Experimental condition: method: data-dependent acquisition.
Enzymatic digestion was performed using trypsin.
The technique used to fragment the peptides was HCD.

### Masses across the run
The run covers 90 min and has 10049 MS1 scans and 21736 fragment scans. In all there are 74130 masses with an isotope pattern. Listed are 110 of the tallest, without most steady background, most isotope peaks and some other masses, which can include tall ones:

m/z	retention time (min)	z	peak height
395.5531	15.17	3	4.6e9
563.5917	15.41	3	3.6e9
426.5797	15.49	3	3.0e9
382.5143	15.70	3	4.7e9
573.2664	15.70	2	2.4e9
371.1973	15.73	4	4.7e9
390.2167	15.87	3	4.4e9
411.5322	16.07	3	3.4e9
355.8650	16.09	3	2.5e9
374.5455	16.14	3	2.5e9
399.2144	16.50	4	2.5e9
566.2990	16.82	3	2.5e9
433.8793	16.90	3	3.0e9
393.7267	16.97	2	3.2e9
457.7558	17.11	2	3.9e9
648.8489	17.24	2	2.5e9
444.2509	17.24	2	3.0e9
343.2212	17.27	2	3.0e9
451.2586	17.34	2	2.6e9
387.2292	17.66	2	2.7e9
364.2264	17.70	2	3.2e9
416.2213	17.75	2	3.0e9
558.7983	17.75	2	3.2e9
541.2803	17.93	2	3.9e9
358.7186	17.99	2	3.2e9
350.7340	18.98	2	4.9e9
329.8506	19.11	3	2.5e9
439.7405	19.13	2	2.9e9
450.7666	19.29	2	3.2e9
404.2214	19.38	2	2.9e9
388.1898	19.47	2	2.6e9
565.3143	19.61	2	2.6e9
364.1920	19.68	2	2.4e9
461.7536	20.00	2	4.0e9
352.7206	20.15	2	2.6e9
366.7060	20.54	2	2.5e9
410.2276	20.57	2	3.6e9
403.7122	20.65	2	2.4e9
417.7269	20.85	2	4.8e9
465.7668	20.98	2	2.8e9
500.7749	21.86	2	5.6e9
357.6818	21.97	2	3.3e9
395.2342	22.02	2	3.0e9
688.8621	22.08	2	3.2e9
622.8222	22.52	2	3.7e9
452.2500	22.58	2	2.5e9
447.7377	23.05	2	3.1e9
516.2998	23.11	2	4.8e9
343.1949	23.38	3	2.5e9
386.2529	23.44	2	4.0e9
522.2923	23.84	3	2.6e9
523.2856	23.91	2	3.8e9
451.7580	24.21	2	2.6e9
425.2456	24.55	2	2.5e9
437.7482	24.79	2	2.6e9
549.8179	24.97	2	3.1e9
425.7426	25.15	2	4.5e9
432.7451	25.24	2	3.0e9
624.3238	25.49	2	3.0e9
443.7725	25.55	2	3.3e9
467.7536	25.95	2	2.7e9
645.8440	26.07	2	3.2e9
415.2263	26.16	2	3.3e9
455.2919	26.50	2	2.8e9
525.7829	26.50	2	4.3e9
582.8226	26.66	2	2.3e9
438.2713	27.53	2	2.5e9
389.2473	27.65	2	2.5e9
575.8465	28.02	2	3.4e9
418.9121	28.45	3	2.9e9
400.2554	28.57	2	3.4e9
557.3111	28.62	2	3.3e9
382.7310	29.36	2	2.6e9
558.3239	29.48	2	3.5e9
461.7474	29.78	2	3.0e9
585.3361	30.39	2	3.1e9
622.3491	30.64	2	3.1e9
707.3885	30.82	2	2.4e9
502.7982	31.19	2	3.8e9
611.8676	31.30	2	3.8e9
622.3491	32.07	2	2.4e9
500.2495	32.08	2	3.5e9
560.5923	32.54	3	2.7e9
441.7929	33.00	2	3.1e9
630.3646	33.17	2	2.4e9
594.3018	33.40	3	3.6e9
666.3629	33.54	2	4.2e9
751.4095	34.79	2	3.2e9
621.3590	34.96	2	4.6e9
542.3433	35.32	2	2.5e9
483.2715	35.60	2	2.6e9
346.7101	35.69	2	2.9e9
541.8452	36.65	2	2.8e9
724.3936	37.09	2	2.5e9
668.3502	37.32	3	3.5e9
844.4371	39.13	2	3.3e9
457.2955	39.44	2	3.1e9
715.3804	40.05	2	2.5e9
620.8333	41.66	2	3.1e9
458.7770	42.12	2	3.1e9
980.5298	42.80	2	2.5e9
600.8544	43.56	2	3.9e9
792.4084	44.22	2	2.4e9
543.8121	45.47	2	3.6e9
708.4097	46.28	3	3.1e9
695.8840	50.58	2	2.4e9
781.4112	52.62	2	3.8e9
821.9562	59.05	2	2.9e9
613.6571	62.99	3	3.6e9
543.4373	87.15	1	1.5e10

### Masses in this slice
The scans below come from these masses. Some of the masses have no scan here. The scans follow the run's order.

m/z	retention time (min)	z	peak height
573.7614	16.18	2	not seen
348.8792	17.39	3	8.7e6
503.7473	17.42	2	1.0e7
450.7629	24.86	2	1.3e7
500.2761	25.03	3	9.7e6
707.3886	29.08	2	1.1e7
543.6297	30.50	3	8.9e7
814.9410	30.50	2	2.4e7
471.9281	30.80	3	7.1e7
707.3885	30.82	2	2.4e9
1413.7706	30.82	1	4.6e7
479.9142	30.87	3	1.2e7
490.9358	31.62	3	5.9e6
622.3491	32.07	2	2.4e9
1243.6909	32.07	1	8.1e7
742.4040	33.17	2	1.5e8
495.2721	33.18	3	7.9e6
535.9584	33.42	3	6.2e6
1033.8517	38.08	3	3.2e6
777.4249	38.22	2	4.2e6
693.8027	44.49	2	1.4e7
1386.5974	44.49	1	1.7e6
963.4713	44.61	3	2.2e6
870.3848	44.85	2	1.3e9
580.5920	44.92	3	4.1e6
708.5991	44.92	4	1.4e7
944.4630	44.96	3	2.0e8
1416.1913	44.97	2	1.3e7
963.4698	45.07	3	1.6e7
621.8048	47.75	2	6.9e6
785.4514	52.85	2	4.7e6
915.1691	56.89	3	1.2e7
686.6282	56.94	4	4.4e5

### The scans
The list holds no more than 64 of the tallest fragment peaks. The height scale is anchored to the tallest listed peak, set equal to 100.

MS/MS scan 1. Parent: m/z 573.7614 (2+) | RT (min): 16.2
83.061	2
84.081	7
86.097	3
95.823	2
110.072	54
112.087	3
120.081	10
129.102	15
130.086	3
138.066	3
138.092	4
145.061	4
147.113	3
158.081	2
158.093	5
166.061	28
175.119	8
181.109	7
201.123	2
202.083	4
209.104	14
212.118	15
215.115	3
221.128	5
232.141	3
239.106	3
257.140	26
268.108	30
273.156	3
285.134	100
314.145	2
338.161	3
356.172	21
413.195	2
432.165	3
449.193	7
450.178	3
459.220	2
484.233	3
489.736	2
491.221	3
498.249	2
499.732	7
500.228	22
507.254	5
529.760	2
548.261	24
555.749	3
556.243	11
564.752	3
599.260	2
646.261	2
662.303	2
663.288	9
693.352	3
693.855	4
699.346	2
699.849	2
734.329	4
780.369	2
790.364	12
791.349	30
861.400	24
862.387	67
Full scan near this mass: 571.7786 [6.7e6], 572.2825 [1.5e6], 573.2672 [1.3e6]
Fragment annotation: 175.12 = y1+ +R, 232.14 = y2+ +G, 449.19 = y4+ +GC[Carbamidomethyl], 548.26 = y5+ +V, 663.29 = y6+ +N[Deamidated], 734.33 = y7+ +A, 791.35 = y8+ +G, 862.39 = y9+ +A, 500.23 = y10++ +H, 285.13 = b2+ +FH, 356.17 = b3+ +A, 413.20 = b4+ +G, 484.23 = b5+ +A, 599.26 = b6+ +N[Deamidated], 158.09 = y1-NH3+, 215.12 = y2-NH3+, 432.17 = y4-NH3+, 646.26 = y6-NH3+, 338.16 = b3-H2O+, 257.14 = a2+, 564.75 = prec-H2O++, 181.11 = internal HA-CO, 209.10 = internal HA, 110.07 = H immonium, 112.09 = R-NH3 immonium, 120.08 = F immonium
Shortlist: {"FHAGAN[Deamidated]VGC[Carbamidomethyl]GR": 0.99}

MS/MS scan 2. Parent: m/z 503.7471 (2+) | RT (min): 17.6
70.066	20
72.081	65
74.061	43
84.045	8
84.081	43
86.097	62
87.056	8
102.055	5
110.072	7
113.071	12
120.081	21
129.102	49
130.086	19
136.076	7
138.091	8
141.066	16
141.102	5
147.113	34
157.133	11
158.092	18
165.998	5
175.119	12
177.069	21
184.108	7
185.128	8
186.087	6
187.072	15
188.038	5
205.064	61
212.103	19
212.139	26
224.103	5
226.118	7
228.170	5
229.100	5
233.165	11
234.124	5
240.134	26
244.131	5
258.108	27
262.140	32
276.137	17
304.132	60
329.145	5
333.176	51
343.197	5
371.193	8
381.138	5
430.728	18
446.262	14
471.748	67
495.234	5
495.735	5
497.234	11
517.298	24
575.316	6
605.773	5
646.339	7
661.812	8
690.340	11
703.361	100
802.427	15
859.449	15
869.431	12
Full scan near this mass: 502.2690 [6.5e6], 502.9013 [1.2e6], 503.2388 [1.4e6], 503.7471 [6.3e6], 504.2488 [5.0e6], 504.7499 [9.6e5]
Fragment annotation: 147.11 = y1+ +K, 262.14 = y2+ +D, 333.18 = y3+ +A, 446.26 = y4+ +I, 517.30 = y5+ +A, 646.34 = y6+ +E, 703.36 = y7+ +G, 802.43 = y8+ +V, 859.45 = y9+ +G, 205.06 = b2+ +M[Oxidation]G, 304.13 = b3+ +V, 129.10 = y1-H2O+, 130.09 = y1-NH3+, 244.13 = y2-H2O+, 141.07 = b2-CH4SO+, 240.13 = b3-CH4SO+, 497.23 = b6-CH4SO+, 177.07 = a2+, 276.14 = a3+, 471.75 = prec-CH4SO++, 495.23 = prec-NH3++, 157.13 = internal AI-CO, 185.13 = internal AI, 187.07 = internal GE, 258.11 = internal GEA, 371.19 = internal GEAI, 72.08 = V immonium, 84.05 = E-H2O immonium, 84.08 = K-NH3 immonium, 86.10 = L/I immonium, 102.06 = E immonium, 495.74 = prec-NH3++ 13C
Shortlist: {"M[Oxidation]GVGEAIADK": 0.99}

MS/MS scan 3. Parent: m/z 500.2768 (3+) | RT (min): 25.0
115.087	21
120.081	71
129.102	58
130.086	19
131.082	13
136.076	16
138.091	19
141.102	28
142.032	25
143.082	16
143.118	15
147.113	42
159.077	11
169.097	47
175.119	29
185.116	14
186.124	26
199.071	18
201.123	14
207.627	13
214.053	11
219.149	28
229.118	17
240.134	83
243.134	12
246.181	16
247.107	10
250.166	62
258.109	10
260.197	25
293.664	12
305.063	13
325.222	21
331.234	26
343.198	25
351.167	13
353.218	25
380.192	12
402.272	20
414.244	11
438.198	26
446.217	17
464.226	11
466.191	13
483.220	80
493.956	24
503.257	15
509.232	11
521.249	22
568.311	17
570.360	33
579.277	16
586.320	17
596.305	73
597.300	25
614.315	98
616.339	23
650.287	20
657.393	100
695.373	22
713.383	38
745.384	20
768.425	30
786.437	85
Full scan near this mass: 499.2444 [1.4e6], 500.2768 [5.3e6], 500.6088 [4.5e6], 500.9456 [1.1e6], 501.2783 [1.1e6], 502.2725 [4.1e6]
Fragment annotation: 147.11 = y1+ +K, 260.20 = y2+ +L, 331.23 = y3+ +A, 402.27 = y4+ +A, 250.17 = y5++ +P, 570.36 = y6+ +A, 657.39 = y7+ +S, 786.44 = y8+ +E, 258.11 = b2+ +[Carbamidomethyl]-EA, 614.32 = b5+ +KDL, 713.38 = b6+ +V, 129.10 = y1-H2O+, 130.09 = y1-NH3+, 768.43 = y8-H2O+, 483.22 = b4-H2O+, 596.31 = b5-H2O+, 695.37 = b6-H2O+, 159.08 = a1+, 586.32 = a5+, 115.09 = internal AA-CO, 141.10 = internal AP-CO, 143.08 = internal AA, 169.10 = internal AP, 201.12 = internal DL-CO, 229.12 = internal DL, 240.13 = internal APA, 353.22 = internal PAAL
Shortlist: {"[Carbamidomethyl]-EAKDLVESAPAALK": 0.65, "E[Carbamidomethyl]AKDLVESAPAALK": 0.05}
Positional isomers that this scan does not fully resolve.

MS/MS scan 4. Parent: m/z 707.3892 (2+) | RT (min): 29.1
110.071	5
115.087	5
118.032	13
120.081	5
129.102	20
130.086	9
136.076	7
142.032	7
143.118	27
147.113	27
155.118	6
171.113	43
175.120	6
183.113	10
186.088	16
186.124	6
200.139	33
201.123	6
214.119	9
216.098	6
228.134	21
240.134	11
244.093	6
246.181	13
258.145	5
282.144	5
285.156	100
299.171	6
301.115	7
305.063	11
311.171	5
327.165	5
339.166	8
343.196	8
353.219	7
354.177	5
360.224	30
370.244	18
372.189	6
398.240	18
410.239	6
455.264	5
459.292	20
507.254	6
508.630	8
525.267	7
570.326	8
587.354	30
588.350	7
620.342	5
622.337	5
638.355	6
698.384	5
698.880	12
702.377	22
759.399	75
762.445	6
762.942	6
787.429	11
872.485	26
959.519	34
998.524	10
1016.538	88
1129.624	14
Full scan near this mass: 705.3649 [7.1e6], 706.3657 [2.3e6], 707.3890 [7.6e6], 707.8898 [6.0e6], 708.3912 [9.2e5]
Fragment annotation: 147.11 = y1+ +K, 246.18 = y2+ +V, 360.22 = y3+ +N, 459.29 = y4+ +V, 587.35 = y5+ +Q, 702.38 = y6+ +D, 759.40 = y7+ +G, 872.49 = y8+ +L, 959.52 = y9+ +S, 1016.54 = y10+ +G, 1129.62 = y11+ +L, 622.34 = y12++ +N, 171.11 = b2+ +VA, 285.16 = b3+ +N, 398.24 = b4+ +L, 455.26 = b5+ +G, 129.10 = y1-H2O+, 130.09 = y1-NH3+, 343.20 = y3-NH3+, 570.33 = y5-NH3+, 998.52 = y10-H2O+, 525.27 = b6-NH3+, 638.36 = b7-NH3+, 143.12 = a2+, 370.24 = a4+, 698.38 = prec-H2O++, 698.88 = prec-NH3++, 183.11 = internal SL-H2O, 186.09 = internal AN, 186.12 = internal VN-CO, 200.14 = internal NL-CO, 201.12 = internal SL, 214.12 = internal VN, 216.10 = internal DQ-CO, 228.13 = internal NL, 240.13 = internal LGS-H2O, 244.09 = internal DQ, 258.15 = internal LGS, 299.17 = internal ANL, 301.12 = internal GDQ, 372.19 = internal NLGS
Shortlist: {"VANLGSLGDQVNVK": 0.99}

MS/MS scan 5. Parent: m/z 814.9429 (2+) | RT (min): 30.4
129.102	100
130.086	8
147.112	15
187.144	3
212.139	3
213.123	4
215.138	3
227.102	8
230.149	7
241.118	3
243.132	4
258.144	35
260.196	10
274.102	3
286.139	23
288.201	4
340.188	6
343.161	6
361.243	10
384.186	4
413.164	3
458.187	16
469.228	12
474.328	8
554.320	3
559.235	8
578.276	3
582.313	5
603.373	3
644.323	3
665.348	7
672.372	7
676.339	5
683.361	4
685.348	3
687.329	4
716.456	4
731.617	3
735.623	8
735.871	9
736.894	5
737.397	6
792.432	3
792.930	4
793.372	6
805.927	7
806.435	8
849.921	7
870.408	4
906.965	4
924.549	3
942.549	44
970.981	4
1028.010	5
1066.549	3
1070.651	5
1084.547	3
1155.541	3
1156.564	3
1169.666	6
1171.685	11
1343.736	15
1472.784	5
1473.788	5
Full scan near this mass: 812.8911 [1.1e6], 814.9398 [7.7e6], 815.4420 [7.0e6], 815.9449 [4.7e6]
Fragment annotation: 147.11 = y1+ +K, 260.20 = y2+ +L, 361.24 = y3+ +T, 474.33 = y4+ +L, 603.37 = y5+ +E, 716.46 = y6+ +L, 942.55 = y8+ +PE, 1070.65 = y9+ +K, 1171.69 = y10+ +T, 1343.74 = y12+ +GD, 672.37 = y12++, 1472.78 = y13+ +E, 736.89 = y13++, 286.14 = b2+ +[Carbamidomethyl]-VE, 343.16 = b3+ +G, 458.19 = b4+ +D, 559.24 = b5+ +T, 687.33 = b6+ +K, 1155.54 = b10+, 578.28 = b10++, 685.35 = b12++ +LT, 130.09 = y1-NH3+, 676.34 = b12-H2O++, 129.10 = a1+, 258.14 = a2+, 805.93 = prec-H2O++, 187.14 = internal LT-CO, 212.14 = internal TK-H2O, 215.14 = internal LT, 227.10 = internal PE, 230.15 = internal TK, 243.13 = internal EL, 274.10 = internal GDT, 340.19 = internal PEL, 469.23 = internal PELE, 582.31 = internal PELEL, 683.36 = internal PELELT, 737.40 = y13++ 13C, 806.44 = prec-H2O++ 13C, 1473.79 = y13+ 13C
Shortlist: {"[Carbamidomethyl]-VEGDTKPELELTLK": 0.85}

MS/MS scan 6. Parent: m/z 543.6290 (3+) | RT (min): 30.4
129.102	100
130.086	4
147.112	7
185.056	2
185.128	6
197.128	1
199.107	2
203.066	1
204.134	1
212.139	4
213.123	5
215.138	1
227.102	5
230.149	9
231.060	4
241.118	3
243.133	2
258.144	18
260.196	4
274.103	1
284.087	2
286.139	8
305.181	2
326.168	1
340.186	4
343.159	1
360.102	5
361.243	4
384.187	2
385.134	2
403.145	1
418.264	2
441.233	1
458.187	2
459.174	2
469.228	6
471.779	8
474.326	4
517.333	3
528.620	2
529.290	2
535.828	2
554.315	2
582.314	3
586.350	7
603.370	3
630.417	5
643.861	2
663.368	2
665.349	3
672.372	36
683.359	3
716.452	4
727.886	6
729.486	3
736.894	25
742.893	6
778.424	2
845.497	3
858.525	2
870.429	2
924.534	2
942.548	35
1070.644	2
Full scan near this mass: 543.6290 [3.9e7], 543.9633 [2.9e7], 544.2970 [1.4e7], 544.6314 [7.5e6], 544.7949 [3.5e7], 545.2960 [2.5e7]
Same neutral mass as scan 5, in a different charge state and at about the same time. The peaks in common include that scan's y3+, y4+, y5+, y6+, y8+, y9+, y12++ and y13++.
Fragment annotation: 147.11 = y1+ +K, 260.20 = y2+ +L, 361.24 = y3+ +T, 474.33 = y4+ +L, 603.37 = y5+ +E, 716.45 = y6+ +L, 845.50 = y7+ +E, 942.55 = y8+ +P, 471.78 = y8++, 1070.64 = y9+ +K, 535.83 = y9++, 586.35 = y10++ +T, 643.86 = y11++ +D, 672.37 = y12++ +G, 736.89 = y13++ +E, 286.14 = b2+ +[Carbamidomethyl]-VE, 343.16 = b3+ +G, 458.19 = b4+ +D, 130.09 = y1-NH3+, 924.53 = y8-H2O+, 663.37 = y12-H2O++, 727.89 = y13-H2O++, 129.10 = a1+, 258.14 = a2+, 197.13 = internal LT-H2O, 199.11 = internal PE-CO, 212.14 = internal TK-H2O, 215.14 = internal LT, 227.10 = internal PE, 230.15 = internal TK, 243.13 = internal EL, 274.10 = internal GDT, 340.19 = internal PEL, 403.15 = internal EGDT, 469.23 = internal PELE, 582.31 = internal PELEL, 683.36 = internal PELELT
Shortlist: {"[Carbamidomethyl]-VEGDTKPELELTLK": 0.80}

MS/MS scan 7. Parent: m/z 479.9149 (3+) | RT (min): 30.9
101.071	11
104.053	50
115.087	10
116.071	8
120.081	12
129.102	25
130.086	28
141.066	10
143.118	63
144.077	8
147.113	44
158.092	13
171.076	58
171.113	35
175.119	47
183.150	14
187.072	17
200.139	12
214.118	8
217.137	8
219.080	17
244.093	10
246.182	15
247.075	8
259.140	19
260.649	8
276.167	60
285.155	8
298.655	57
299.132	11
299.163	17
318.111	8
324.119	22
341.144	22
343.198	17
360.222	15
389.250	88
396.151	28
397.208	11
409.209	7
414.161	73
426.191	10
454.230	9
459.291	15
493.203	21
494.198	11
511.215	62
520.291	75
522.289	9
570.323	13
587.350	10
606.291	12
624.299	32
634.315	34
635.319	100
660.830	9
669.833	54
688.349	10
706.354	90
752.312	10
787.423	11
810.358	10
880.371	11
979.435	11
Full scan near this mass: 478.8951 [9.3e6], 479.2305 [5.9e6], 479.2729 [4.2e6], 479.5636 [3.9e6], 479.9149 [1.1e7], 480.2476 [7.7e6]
Relative to scan 4, this peptide measures about 23.96 Da heavier. Shared peaks include scan 4's b2+, b3+, y1+, y2+, y3+, y4+ and y5+. Shifted by that mass, divided by the ion's charge: that scan's y12++ to 634.32.
Fragment annotation: 147.11 = y1+ +K, 246.18 = y2+ +V, 360.22 = y3+ +N, 459.29 = y4+ +V, 587.35 = y5+ +Q, 634.32 = y12++, 669.83 = y13++ +A, 171.11 = b2+ +VA, 285.16 = b3+ +N, 979.44 = b10+, 129.10 = y1-H2O+, 130.09 = y1-NH3+, 343.20 = y3-NH3+, 570.32 = y5-NH3+, 660.83 = y13-H2O++, 143.12 = a2+, 101.07 = Q immonium
Shortlist: {"VANLGSLGDQVNVK and an aluminium ion in place of three protons (+23.958 Da), position not fixed by the fragments": 0.90}

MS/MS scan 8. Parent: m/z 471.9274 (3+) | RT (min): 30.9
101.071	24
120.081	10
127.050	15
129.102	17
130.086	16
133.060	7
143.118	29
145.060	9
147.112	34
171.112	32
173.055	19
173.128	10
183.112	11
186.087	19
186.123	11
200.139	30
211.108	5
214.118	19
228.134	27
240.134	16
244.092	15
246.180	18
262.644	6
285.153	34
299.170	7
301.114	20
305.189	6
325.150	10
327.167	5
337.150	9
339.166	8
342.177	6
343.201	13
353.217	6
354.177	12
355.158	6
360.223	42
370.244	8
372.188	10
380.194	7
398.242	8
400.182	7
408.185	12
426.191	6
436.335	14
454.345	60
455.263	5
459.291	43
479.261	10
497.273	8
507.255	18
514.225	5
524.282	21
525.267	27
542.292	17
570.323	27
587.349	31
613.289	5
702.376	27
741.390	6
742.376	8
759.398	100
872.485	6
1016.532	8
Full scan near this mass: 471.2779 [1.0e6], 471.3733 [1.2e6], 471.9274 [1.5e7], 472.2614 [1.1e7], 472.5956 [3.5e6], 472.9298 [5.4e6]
The same neutral mass as scan 4, at another charge, but 2 min later. The peaks in common include scan 4's y2+, y3+, y4+, y5+, y6+, y7+, y8+ and y10+.
Fragment annotation: 147.11 = y1+ +K, 246.18 = y2+ +V, 360.22 = y3+ +N, 459.29 = y4+ +V, 587.35 = y5+ +Q, 702.38 = y6+ +D, 759.40 = y7+ +G, 872.49 = y8+ +L, 1016.53 = y10+ +GS, 171.11 = b2+ +VA, 285.15 = b3+ +N, 398.24 = b4+ +L, 455.26 = b5+ +G, 542.29 = b6+ +S, 129.10 = y1-H2O+, 130.09 = y1-NH3+, 570.32 = y5-NH3+, 741.39 = y7-H2O+, 742.38 = y7-NH3+, 524.28 = b6-H2O+, 525.27 = b6-NH3+, 143.12 = a2+, 370.24 = a4+, 127.05 = internal GS-H2O, 145.06 = internal GS, 173.06 = internal GD, 186.09 = internal AN, 186.12 = internal VN-CO, 200.14 = internal NL-CO, 214.12 = internal VN, 228.13 = internal NL, 244.09 = internal DQ, 299.17 = internal ANL, 301.11 = internal GDQ, 342.18 = internal QVN, 372.19 = internal NLGS, 400.18 = internal GDQV, 101.07 = Q immonium
Shortlist: {"VANLGSLGDQVNVK": 0.99}

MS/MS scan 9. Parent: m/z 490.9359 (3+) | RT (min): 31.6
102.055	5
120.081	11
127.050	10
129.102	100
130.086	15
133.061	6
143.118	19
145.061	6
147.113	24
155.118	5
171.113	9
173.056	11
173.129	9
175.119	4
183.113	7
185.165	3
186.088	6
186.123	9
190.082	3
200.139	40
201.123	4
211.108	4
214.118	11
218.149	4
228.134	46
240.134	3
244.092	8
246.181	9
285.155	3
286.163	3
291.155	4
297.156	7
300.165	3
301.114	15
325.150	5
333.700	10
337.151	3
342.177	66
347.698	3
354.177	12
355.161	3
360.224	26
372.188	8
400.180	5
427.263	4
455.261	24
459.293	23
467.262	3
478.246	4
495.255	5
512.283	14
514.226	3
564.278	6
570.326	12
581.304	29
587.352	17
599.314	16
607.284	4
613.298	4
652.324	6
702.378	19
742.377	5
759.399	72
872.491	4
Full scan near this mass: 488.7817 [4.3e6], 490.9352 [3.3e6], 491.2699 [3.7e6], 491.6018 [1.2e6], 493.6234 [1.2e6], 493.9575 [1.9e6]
Against scan 4, this peptide measures about 57.02 Da heavier. Recurring here: scan 4's y1+, y2+, y3+, y4+, y5+, y6+, y7+ and y8+. Shifted by that mass: that scan's b2+ to 228.13, b3+ to 342.18, b4+ to 455.26, b5+ to 512.28.
Fragment annotation: 147.11 = y1+ +K, 246.18 = y2+ +V, 360.22 = y3+ +N, 459.29 = y4+ +V, 587.35 = y5+ +Q, 702.38 = y6+ +D, 759.40 = y7+ +G, 872.49 = y8+ +L, 228.13 = b2+ +[Carbamidomethyl]-VA, 342.18 = b3+ +N, 455.26 = b4+ +L, 512.28 = b5+ +G, 599.31 = b6+ +S, 130.09 = y1-NH3+, 570.33 = y5-NH3+, 742.38 = y7-NH3+, 325.15 = b3-NH3+, 495.26 = b5-NH3+, 581.30 = b6-H2O+, 129.10 = a1+, 200.14 = a2+, 427.26 = a4+, 127.05 = internal GS-H2O, 143.12 = internal LG-CO, 145.06 = internal GS, 171.11 = internal LG, 173.06 = internal GD, 173.13 = internal SL-CO, 183.11 = internal SL-H2O, 186.09 = internal AN, 186.12 = internal VN-CO, 201.12 = internal SL, 214.12 = internal VN, 244.09 = internal DQ, 285.16 = internal NLG, 301.11 = internal GDQ, 372.19 = internal NLGS, 400.18 = internal GDQV
Shortlist: {"[Carbamidomethyl]-VANLGSLGDQVNVK": 0.75}

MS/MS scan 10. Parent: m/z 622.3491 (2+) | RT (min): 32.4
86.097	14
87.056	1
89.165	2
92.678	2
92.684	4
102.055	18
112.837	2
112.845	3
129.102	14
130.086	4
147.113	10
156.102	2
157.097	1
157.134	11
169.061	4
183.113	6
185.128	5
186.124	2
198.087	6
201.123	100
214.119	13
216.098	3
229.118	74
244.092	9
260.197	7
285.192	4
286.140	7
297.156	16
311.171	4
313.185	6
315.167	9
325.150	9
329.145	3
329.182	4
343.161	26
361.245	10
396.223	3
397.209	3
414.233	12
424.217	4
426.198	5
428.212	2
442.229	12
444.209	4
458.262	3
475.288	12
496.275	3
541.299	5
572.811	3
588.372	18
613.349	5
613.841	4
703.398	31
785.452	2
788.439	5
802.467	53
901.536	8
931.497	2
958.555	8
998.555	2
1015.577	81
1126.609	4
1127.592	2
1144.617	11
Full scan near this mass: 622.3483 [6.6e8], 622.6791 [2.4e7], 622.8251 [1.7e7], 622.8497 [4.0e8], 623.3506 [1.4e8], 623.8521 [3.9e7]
Fragment annotation: 147.11 = y1+ +K, 260.20 = y2+ +L, 361.25 = y3+ +T, 475.29 = y4+ +N, 588.37 = y5+ +L, 703.40 = y6+ +D, 802.47 = y7+ +V, 901.54 = y8+ +V, 958.56 = y9+ +G, 1015.58 = y10+ +G, 1144.62 = y11+ +E, 572.81 = y11++, 229.12 = b2+ +VE, 286.14 = b3+ +G, 343.16 = b4+ +G, 442.23 = b5+ +V, 541.30 = b6+ +V, 129.10 = y1-H2O+, 130.09 = y1-NH3+, 458.26 = y4-NH3+, 998.56 = y10-NH3+, 1126.61 = y11-H2O+, 1127.59 = y11-NH3+, 325.15 = b4-H2O+, 424.22 = b5-H2O+, 201.12 = a2+, 315.17 = a4+, 414.23 = a5+, 613.35 = prec-H2O++, 613.84 = prec-NH3++, 157.10 = internal GV, 198.09 = internal NT-H2O, 214.12 = internal GGV, 216.10 = internal NT, 244.09 = internal EGG, 311.17 = internal LNT-H2O, 313.19 = internal GGVV, 329.18 = internal LNT, 444.21 = internal DLNT, 86.10 = L/I immonium, 87.06 = N immonium, 102.06 = E immonium
Shortlist: {"VEGGVVDLNTLK": 0.99}

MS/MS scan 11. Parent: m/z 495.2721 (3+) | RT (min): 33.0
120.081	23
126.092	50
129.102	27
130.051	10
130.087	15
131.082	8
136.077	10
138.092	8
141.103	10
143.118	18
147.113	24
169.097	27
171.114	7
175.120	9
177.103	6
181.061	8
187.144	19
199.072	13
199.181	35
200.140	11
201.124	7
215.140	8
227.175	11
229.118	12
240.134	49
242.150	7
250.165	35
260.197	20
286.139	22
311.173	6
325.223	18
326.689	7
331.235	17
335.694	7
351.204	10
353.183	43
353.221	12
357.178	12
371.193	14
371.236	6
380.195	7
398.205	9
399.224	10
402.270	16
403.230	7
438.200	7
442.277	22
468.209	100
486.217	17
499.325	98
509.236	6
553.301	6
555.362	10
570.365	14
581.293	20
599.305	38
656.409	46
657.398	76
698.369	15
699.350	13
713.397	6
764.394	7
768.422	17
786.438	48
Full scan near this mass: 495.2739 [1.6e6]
Fragment annotation: 147.11 = y1+ +K, 260.20 = y2+ +L, 331.24 = y3+ +A, 402.27 = y4+ +A, 499.33 = y5+ +P, 250.17 = y5++, 570.37 = y6+ +A, 657.40 = y7+ +S, 786.44 = y8+ +E, 371.19 = b3+ +EAK[Acetyl], 486.22 = b4+ +D, 599.31 = b5+ +L, 698.37 = b6+ +V, 129.10 = y1-H2O+, 130.09 = y1-NH3+, 768.42 = y8-H2O+, 353.18 = b3-H2O+, 468.21 = b4-H2O+, 581.29 = b5-H2O+, 141.10 = internal AP-CO, 169.10 = internal AP, 201.12 = internal DL-CO, 229.12 = internal DL, 240.13 = internal APA, 242.15 = internal AK[Acetyl], 286.14 = internal K[Acetyl]D, 311.17 = internal APAA, 353.22 = internal PAAL, 357.18 = internal AK[Acetyl]D, 399.22 = internal K[Acetyl]DL, 126.09 = K(ac)-NH3 immonium, 143.12 = K(ac) immonium
Shortlist: {"EAK[Acetyl]DLVESAPAALK": 0.65, "[Acetyl]-EAKDLVESAPAALK": 0.25}
Positional isomers that this scan does not fully resolve.

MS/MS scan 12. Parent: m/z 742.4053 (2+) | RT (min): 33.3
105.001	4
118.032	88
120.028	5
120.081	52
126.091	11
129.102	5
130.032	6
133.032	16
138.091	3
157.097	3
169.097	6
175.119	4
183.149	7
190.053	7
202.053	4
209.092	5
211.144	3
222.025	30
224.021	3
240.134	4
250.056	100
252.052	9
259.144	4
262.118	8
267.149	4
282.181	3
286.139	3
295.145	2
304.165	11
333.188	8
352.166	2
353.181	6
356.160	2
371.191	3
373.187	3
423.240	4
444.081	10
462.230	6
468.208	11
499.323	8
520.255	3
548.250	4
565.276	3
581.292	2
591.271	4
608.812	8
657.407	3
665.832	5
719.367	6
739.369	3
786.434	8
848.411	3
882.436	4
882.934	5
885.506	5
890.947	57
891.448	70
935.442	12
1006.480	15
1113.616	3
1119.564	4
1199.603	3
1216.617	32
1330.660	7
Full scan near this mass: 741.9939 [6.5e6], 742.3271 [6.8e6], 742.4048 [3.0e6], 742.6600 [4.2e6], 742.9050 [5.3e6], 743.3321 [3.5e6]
Fragment annotation: 499.32 = y5+, 786.43 = y8+ +ESA, 885.51 = y9+ +V, 1113.62 = y11+ +DL, 371.19 = b3+ +EAK[Acetyl], 129.10 = y1-H2O+, 353.18 = b3-H2O+, 468.21 = b4-H2O+, 581.29 = b5-H2O+, 126.09 = K(ac)-NH3 immonium
Shortlist: {"EAK[Acetyl]DLVESAPAALK": 0.40}

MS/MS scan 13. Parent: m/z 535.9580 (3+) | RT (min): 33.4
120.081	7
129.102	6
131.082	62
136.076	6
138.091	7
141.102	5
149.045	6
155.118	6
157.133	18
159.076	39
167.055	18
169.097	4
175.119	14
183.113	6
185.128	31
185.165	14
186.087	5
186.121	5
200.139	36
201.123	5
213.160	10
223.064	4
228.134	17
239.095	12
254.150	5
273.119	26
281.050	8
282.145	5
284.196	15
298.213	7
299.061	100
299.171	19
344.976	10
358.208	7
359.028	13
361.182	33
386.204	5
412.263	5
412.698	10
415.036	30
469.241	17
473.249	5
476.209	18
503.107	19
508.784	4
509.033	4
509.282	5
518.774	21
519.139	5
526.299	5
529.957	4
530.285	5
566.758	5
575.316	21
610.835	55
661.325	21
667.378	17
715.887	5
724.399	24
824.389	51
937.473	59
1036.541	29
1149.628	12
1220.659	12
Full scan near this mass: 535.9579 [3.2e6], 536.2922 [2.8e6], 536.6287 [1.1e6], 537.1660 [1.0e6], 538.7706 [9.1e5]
Fragment annotation: 175.12 = y1+ +R, 361.18 = y3+ +GE, 476.21 = y4+ +D, 661.33 = y5+ +K[Carbamidomethyl], 824.39 = y6+ +Y, 412.70 = y6++, 937.47 = y7+ +L, 469.24 = y7++, 1036.54 = y8+ +V, 518.77 = y8++, 1149.63 = y9+ +L, 575.32 = y9++, 1220.66 = y10+ +A, 610.84 = y10++, 667.38 = y11++ +I, 724.40 = y12++ +N, 159.08 = b2+ +SA, 273.12 = b3+ +N, 386.20 = b4+ +I, 715.89 = y12-NH3++, 131.08 = a2+, 358.21 = a4+, 529.96 = prec-H2O+++, 530.29 = prec-NH3+++, 157.13 = internal IA-CO, 185.13 = internal IA, 185.17 = internal LV-CO, 186.09 = internal AN, 200.14 = internal NI-CO, 213.16 = internal LV, 228.13 = internal NI, 284.20 = internal ALV, 298.21 = internal IAL, 299.17 = internal ANI, 136.08 = Y immonium
Shortlist: {"SANIALVLYK[Carbamidomethyl]DGER": 0.90}

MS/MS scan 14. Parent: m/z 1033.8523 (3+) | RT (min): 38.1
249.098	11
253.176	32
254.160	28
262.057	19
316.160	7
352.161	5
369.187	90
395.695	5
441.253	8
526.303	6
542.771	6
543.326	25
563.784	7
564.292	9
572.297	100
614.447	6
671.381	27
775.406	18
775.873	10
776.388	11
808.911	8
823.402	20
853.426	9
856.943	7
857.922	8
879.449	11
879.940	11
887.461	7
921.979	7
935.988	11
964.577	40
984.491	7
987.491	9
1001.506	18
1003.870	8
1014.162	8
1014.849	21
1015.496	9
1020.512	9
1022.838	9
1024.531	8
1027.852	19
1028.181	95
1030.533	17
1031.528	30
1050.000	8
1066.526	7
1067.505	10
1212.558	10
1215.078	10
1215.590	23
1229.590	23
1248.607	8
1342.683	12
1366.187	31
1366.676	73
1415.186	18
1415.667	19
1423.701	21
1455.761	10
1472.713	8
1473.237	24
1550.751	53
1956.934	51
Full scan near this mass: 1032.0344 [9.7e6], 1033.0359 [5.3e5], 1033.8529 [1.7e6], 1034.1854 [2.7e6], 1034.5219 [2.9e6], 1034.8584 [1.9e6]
Fragment annotation: 543.33 = y5+, 671.38 = y6+ +Q, 887.46 = y8+ +SE, 1001.51 = y9+ +N, 1229.59 = y11+ +NN, 1342.68 = y12+ +L, 1455.76 = y13+ +I, 857.92 = y15++ +C[Carbamidomethyl]V, 1956.93 = y18+ +GNA, 1366.19 = y25++, 1423.70 = y26++ +D, 254.16 = b2+ +RP, 369.19 = b3+ +D, 441.25 = b8++, 572.30 = b10++ +FD, 879.45 = b16++, 935.99 = b17++ +L, 1215.08 = b22++, 316.16 = y3-NH3+, 526.30 = y5-NH3+, 984.49 = y9-NH3+, 1212.56 = y11-NH3+, 1415.19 = y26-NH3++, 352.16 = b3-NH3+, 563.78 = b10-NH3++, 1027.85 = prec-H2O+++, 1028.18 = prec-NH3+++, 1215.59 = b22++ 13C
Shortlist: {"RPDGSVIRFDGNAC[Carbamidomethyl]VILNNNSEQPIGTR": 0.45, "RPDGSVIRFDGNAC[Carbamidomethyl]VLLNNNSEQPIGTR": 0.45}
Leucine and isoleucine cannot be told apart here.

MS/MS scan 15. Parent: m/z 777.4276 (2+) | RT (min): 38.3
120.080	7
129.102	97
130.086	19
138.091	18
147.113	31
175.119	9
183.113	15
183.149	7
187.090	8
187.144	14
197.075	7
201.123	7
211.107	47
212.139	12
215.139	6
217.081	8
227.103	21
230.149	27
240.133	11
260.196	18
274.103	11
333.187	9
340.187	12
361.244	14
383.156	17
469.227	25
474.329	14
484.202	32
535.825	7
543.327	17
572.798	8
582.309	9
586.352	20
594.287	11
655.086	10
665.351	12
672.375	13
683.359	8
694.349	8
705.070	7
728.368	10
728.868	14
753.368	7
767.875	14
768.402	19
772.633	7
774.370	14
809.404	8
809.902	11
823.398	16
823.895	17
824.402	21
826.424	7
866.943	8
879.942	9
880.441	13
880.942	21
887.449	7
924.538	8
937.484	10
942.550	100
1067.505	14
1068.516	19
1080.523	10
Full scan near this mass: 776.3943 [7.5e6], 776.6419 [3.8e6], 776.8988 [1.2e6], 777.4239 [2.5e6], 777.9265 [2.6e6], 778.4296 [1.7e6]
Relative to scan 5, this peptide measures about 75.03 Da lighter. Shared peaks include scan 5's y1+, y2+, y3+, y4+, y8+ and y12++. Shifted by that mass: that scan's b2+ to 211.11, b4+ to 383.16, b5+ to 484.20, b10+ to 1080.52.
Fragment annotation: 147.11 = y1+ +K, 260.20 = y2+ +L, 361.24 = y3+ +T, 474.33 = y4+ +L, 942.55 = y8+, 535.83 = y9++ +K, 586.35 = y10++ +T, 672.38 = y12++ +GD, 211.11 = b2+ +VE[Dehydrated], 383.16 = b4+ +GD, 484.20 = b5+ +T, 1080.52 = b10+, 129.10 = y1-H2O+, 130.09 = y1-NH3+, 924.54 = y8-H2O+, 594.29 = b6-H2O+, 183.11 = a2+, 240.13 = a3+, 274.10 = internal GDT, 340.19 = internal PEL, 469.23 = internal PELE, 582.31 = internal PELEL, 683.36 = internal PELELT
Shortlist: {"VE[Dehydrated]GDTKPELELTLK": 0.90}

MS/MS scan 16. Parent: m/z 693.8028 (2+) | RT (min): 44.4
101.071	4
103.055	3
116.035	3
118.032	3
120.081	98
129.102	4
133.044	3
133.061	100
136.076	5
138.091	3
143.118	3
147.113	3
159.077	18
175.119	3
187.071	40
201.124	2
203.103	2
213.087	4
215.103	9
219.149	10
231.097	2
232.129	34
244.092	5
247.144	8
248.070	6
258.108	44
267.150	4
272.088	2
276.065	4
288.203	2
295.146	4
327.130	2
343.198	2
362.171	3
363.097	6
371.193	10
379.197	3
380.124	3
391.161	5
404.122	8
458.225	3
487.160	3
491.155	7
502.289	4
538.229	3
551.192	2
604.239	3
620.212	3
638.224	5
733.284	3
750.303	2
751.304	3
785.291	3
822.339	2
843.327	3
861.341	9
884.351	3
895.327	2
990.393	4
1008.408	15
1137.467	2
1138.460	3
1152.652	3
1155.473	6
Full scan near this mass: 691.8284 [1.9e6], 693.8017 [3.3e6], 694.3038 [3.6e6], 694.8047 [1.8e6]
Fragment annotation: 133.06 = y1+ +N, 232.13 = y2+ +V, 379.20 = y3+ +F, 187.07 = b2+ +DA, 258.11 = b3+ +A, 371.19 = b4+ +L, 458.23 = b5+ +S, 733.28 = b7+ +C[Carbamidomethyl]D, 861.34 = b8+ +Q, 1008.41 = b9+ +F, 1155.47 = b10+ +F, 116.04 = y1-NH3+, 215.10 = y2-NH3+, 362.17 = y3-NH3+, 843.33 = b8-H2O+, 990.39 = b9-H2O+, 1137.47 = b10-H2O+, 1138.46 = b10-NH3+, 159.08 = a2+, 343.20 = a4+, 201.12 = internal LS, 219.15 = internal FV-CO, 244.09 = internal DQ, 247.14 = internal FV, 248.07 = internal SC[Carbamidomethyl], 267.15 = internal FF-CO, 276.07 = internal C[Carbamidomethyl]D, 295.15 = internal FF, 363.10 = internal SC[Carbamidomethyl]D, 391.16 = internal DQF, 404.12 = internal C[Carbamidomethyl]DQ, 491.16 = internal SC[Carbamidomethyl]DQ, 538.23 = internal DQFF, 551.19 = internal C[Carbamidomethyl]DQF, 101.07 = Q immonium, 120.08 = F immonium, 133.04 = C(cam) immonium
Shortlist: {"DAALSC[Carbamidomethyl]DQFFVN": 0.99}

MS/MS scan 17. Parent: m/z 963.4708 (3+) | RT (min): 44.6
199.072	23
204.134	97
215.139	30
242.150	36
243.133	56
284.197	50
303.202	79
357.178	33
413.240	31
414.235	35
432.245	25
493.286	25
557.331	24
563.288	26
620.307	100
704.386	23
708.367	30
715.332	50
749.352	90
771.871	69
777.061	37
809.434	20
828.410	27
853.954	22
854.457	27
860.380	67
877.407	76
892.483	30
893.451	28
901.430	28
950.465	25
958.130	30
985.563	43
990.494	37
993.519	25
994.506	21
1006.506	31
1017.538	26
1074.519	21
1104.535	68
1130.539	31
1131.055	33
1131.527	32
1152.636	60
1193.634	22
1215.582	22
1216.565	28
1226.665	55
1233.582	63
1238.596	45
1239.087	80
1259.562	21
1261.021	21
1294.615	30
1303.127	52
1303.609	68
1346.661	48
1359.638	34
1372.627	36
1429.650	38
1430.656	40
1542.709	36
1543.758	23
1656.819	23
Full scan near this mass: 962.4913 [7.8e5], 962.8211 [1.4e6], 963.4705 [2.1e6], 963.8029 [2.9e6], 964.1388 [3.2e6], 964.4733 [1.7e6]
Fragment annotation: no ion series assigned
Shortlist: no confident match

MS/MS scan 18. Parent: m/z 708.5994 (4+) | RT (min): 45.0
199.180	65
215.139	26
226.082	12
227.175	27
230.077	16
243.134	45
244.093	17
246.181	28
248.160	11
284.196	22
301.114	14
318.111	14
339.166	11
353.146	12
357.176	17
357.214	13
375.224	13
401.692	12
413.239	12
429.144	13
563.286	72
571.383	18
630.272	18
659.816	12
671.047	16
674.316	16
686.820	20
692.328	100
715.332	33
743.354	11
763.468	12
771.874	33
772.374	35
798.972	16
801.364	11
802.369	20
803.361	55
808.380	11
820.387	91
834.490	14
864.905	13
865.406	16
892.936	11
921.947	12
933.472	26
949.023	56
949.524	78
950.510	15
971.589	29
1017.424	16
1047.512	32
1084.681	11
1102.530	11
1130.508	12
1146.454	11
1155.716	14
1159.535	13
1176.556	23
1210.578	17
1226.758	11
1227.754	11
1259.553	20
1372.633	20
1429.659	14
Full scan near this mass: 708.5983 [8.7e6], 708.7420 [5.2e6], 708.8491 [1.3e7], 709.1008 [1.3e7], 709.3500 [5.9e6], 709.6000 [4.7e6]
Fragment annotation: 246.18 = y2+ +VK, 375.22 = y3+ +E, 563.29 = y5+ +GM, 692.33 = y6+ +E, 820.39 = y7+ +Q, 933.47 = y8+ +L, 1047.51 = y9+ +N, 1176.56 = y10+ +E, 284.20 = b3+ +AVI, 413.24 = b4+ +E, 743.35 = b7+ +SEN, 1429.66 = b13+, 715.33 = b13++, 771.87 = b14++ +L, 892.94 = b16++ +LE, 357.21 = y3-H2O+, 674.32 = y6-H2O+, 802.37 = y7-H2O+, 803.36 = y7-NH3+, 401.69 = y7-H2O++, 1159.54 = y10-NH3+, 199.18 = internal LL-CO, 215.14 = internal IE-CO, 226.08 = internal EN-H2O, 227.18 = internal LL, 243.13 = internal IE, 244.09 = internal EN, 318.11 = internal EGM, 357.18 = internal DQL, 772.37 = b14++ 13C
Shortlist: {"AVIESENSAERDQLLENLQEGMEVK": 0.99}

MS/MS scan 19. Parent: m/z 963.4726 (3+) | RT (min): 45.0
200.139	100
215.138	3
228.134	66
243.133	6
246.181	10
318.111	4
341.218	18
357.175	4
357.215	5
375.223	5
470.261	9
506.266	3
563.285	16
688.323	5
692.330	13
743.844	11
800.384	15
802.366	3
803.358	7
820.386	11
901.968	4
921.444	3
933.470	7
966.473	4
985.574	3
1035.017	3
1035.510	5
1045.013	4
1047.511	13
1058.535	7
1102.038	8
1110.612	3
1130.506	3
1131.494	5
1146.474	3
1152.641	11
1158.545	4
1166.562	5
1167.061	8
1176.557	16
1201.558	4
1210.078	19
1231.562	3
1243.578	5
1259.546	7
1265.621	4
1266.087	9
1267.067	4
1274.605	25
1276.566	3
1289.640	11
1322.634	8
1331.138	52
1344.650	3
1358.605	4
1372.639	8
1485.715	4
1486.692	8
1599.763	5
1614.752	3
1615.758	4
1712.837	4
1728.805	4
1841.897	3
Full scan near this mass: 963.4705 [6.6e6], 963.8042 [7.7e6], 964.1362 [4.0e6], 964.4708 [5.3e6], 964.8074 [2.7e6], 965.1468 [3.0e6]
Against scan 18, the neutral mass is about 57.03 Da heavier. Shared peaks include that scan's y2+, y3+, y5+, y6+, y7+, y8+, y9+ and y10+. Shifted by that mass, divided by the ion's charge: scan 18's b3+ to 341.22, b4+ to 470.26, b7+ to 800.38, b13+ to 1486.69, b13++ to 743.84.
Fragment annotation: 246.18 = y2+ +VK, 375.22 = y3+ +E, 506.27 = y4+ +M, 563.29 = y5+ +G, 692.33 = y6+ +E, 820.39 = y7+ +Q, 933.47 = y8+ +L, 1047.51 = y9+ +N, 1176.56 = y10+ +E, 1289.64 = y11+ +L, 1045.01 = y18++, 1102.04 = y19++ +N, 1166.56 = y20++ +E, 1210.08 = y21++ +S, 1274.61 = y22++ +E, 1331.14 = y23++ +I, 228.13 = b2+ +[Carbamidomethyl]-AV, 341.22 = b3+ +I, 470.26 = b4+ +E, 800.38 = b7+ +SEN, 1243.58 = b11+, 1358.61 = b12+ +D, 1486.69 = b13+ +Q, 743.84 = b13++, 1599.76 = b14+ +L, 1712.84 = b15+ +L, 1841.90 = b16+ +E, 921.44 = b16++, 1035.02 = b18++ +NL, 357.22 = y3-H2O+, 802.37 = y7-H2O+, 803.36 = y7-NH3+, 1158.55 = y10-H2O+, 1201.56 = y21-NH3++, 1266.09 = y22-NH3++, 1322.63 = y23-NH3++, 200.14 = a2+, 215.14 = internal IE-CO, 243.13 = internal IE, 318.11 = internal EGM, 357.18 = internal DQL, 1035.51 = b18++ 13C, 1167.06 = y20++ 13C
Shortlist: {"[Carbamidomethyl]-AVIESENSAERDQLLENLQEGMEVK": 0.65}

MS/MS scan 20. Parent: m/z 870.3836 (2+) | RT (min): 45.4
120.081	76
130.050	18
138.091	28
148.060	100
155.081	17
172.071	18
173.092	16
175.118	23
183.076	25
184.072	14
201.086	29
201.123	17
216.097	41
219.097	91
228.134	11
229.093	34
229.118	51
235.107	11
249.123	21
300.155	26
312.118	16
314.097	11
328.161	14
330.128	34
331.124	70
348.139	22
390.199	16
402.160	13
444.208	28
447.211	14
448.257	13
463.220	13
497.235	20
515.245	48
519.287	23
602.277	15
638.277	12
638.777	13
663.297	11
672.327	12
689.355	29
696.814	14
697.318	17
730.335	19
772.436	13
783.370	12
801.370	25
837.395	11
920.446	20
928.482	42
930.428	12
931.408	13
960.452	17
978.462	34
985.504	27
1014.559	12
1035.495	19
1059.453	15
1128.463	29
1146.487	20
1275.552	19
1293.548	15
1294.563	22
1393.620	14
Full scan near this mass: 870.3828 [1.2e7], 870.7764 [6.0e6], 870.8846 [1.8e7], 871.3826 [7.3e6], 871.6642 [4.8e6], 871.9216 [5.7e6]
Fragment annotation: 148.06 = y1+ +E, 219.10 = y2+ +A, 348.14 = y3+ +E, 447.21 = y4+ +V, 216.10 = b2+ +SQ, 331.12 = b3+ +D, 444.21 = b4+ +L, 515.25 = b5+ +A, 602.28 = b6+ +S, 730.34 = b7+ +Q, 801.37 = b8+ +A, 1059.45 = b10+ +EE, 1146.49 = b11+ +S, 1293.55 = b12+ +F, 130.05 = y1-H2O+, 201.09 = y2-H2O+, 330.13 = y3-H2O+, 663.30 = y6-H2O+, 314.10 = b3-NH3+, 497.24 = b5-H2O+, 1275.55 = b12-H2O+, 201.12 = internal DL-CO, 229.12 = internal DL, 235.11 = internal SF, 300.16 = internal DLA, 463.22 = internal ESFV, 120.08 = F immonium
Shortlist: {"SQDLASQAEESFVEAE": 0.99}

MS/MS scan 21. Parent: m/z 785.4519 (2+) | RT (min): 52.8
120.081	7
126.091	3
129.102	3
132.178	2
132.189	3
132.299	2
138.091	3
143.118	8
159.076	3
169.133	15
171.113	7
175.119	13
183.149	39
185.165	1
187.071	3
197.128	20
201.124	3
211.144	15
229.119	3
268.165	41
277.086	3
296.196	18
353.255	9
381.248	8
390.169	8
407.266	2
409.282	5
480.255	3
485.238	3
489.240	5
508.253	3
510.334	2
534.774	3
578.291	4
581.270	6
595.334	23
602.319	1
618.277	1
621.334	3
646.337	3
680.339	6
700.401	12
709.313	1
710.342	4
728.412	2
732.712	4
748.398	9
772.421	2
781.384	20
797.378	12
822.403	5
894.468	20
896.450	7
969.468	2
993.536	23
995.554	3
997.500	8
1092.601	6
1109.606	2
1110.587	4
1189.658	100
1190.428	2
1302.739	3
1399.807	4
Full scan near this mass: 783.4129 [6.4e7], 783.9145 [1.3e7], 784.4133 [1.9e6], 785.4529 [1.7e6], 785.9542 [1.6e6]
Fragment annotation: 175.12 = y1+ +R, 581.27 = y4+ +YAD[Carbamidomethyl], 680.34 = y5+ +V, 781.38 = y6+ +T, 894.47 = y7+ +I, 993.54 = y8+ +V, 1092.60 = y9+ +V, 1189.66 = y10+ +P, 595.33 = y10++, 1302.74 = y11+ +I, 700.40 = y12++ +P, 171.11 = b2+ +GL, 268.17 = b3+ +P, 381.25 = b4+ +I, 143.12 = a2+, 353.26 = a4+, 169.13 = internal PV-CO, 183.15 = internal LP-CO, 197.13 = internal PV, 201.12 = internal TV, 211.14 = internal LP, 296.20 = internal PVV, 407.27 = internal PIPV, 409.28 = internal IPVV
Shortlist: {"GLPIPVVITVYAD[Carbamidomethyl]R": 0.70}

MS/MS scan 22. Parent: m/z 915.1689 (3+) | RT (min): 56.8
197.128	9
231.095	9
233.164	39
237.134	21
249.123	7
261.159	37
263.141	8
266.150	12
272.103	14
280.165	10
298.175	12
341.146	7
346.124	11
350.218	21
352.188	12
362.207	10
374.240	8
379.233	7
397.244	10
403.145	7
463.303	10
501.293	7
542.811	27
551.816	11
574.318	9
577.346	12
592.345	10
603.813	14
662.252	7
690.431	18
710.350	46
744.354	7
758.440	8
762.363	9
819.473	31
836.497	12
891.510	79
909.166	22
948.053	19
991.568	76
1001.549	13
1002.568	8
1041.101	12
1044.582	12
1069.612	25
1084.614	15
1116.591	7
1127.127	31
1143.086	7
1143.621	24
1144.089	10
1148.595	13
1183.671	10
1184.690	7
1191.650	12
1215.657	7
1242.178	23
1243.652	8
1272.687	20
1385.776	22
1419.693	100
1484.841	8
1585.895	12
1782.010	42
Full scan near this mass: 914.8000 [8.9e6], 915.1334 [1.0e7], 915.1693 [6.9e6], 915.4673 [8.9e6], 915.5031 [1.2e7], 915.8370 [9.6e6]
Fragment annotation: 374.24 = y3+ +QVK, 1044.58 = y9+, 1272.69 = y11+ +EV, 1385.78 = y12+ +I, 1484.84 = y13+ +V, 1585.90 = y14+ +T, 1782.01 = y16+ +PV, 891.51 = y16++, 948.05 = y17++ +I, 991.57 = y18++ +S, 1041.10 = y19++ +V, 1069.61 = y20++ +G, 1127.13 = y21++ +D, 1191.65 = y22++ +E, 1242.18 = y23++ +T, 261.16 = b2+ +IF, 362.21 = b3+ +T, 762.36 = b7+, 744.35 = b7-H2O+, 233.16 = a2+, 909.17 = prec-H2O+++, 197.13 = internal PV, 249.12 = internal FT, 280.17 = internal SIP-H2O, 298.18 = internal SIP, 346.12 = internal TED, 397.24 = internal VSIP, 403.15 = internal TEDG
Shortlist: {"IFTEDGVSIPVTVIEVEANRVTQVK": 0.99}

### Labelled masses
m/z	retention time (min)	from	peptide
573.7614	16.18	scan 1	FHAGAN[Deamidated]VGC[Carbamidomethyl]GR
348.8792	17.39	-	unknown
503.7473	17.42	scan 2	M[Oxidation]GVGEAIADK
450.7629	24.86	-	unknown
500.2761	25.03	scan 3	[Carbamidomethyl]-EAKDLVESAPAALK (uncertain)
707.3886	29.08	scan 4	VANLGSLGDQVNVK
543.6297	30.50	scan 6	[Carbamidomethyl]-VEGDTKPELELTLK (uncertain)
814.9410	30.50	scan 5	[Carbamidomethyl]-VEGDTKPELELTLK
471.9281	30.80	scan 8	VANLGSLGDQVNVK
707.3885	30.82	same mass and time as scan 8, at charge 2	VANLGSLGDQVNVK
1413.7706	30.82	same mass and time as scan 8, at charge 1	VANLGSLGDQVNVK
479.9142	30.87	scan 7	VANLGSLGDQVNVK + an aluminium ion in place of three protons (+23.958 Da) (site open)
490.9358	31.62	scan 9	[Carbamidomethyl]-VANLGSLGDQVNVK (uncertain)
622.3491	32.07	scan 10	VEGGVVDLNTLK
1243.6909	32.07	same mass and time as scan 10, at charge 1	VEGGVVDLNTLK
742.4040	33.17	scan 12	EAK[Acetyl]DLVESAPAALK (only a guess)
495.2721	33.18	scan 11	EAK[Acetyl]DLVESAPAALK (site uncertain)
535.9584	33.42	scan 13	SANIALVLYK[Carbamidomethyl]DGER
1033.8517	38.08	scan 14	RPDGSVIRFDGNAC[Carbamidomethyl]VILNNNSEQPIGTR (I or L uncertain)
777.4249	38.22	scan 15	VE[Dehydrated]GDTKPELELTLK
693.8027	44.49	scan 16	DAALSC[Carbamidomethyl]DQFFVN
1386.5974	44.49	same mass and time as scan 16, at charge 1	DAALSC[Carbamidomethyl]DQFFVN
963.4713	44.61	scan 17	unknown
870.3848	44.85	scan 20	SQDLASQAEESFVEAE
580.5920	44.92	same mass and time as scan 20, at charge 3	SQDLASQAEESFVEAE
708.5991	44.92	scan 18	AVIESENSAERDQLLENLQEGMEVK
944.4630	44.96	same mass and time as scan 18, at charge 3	AVIESENSAERDQLLENLQEGMEVK
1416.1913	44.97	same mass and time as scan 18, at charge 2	AVIESENSAERDQLLENLQEGMEVK
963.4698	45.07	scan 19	[Carbamidomethyl]-AVIESENSAERDQLLENLQEGMEVK (uncertain)
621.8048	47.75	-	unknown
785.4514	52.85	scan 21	GLPIPVVITVYAD[Carbamidomethyl]R (uncertain)
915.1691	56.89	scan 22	IFTEDGVSIPVTVIEVEANRVTQVK
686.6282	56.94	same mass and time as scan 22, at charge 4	IFTEDGVSIPVTVIEVEANRVTQVK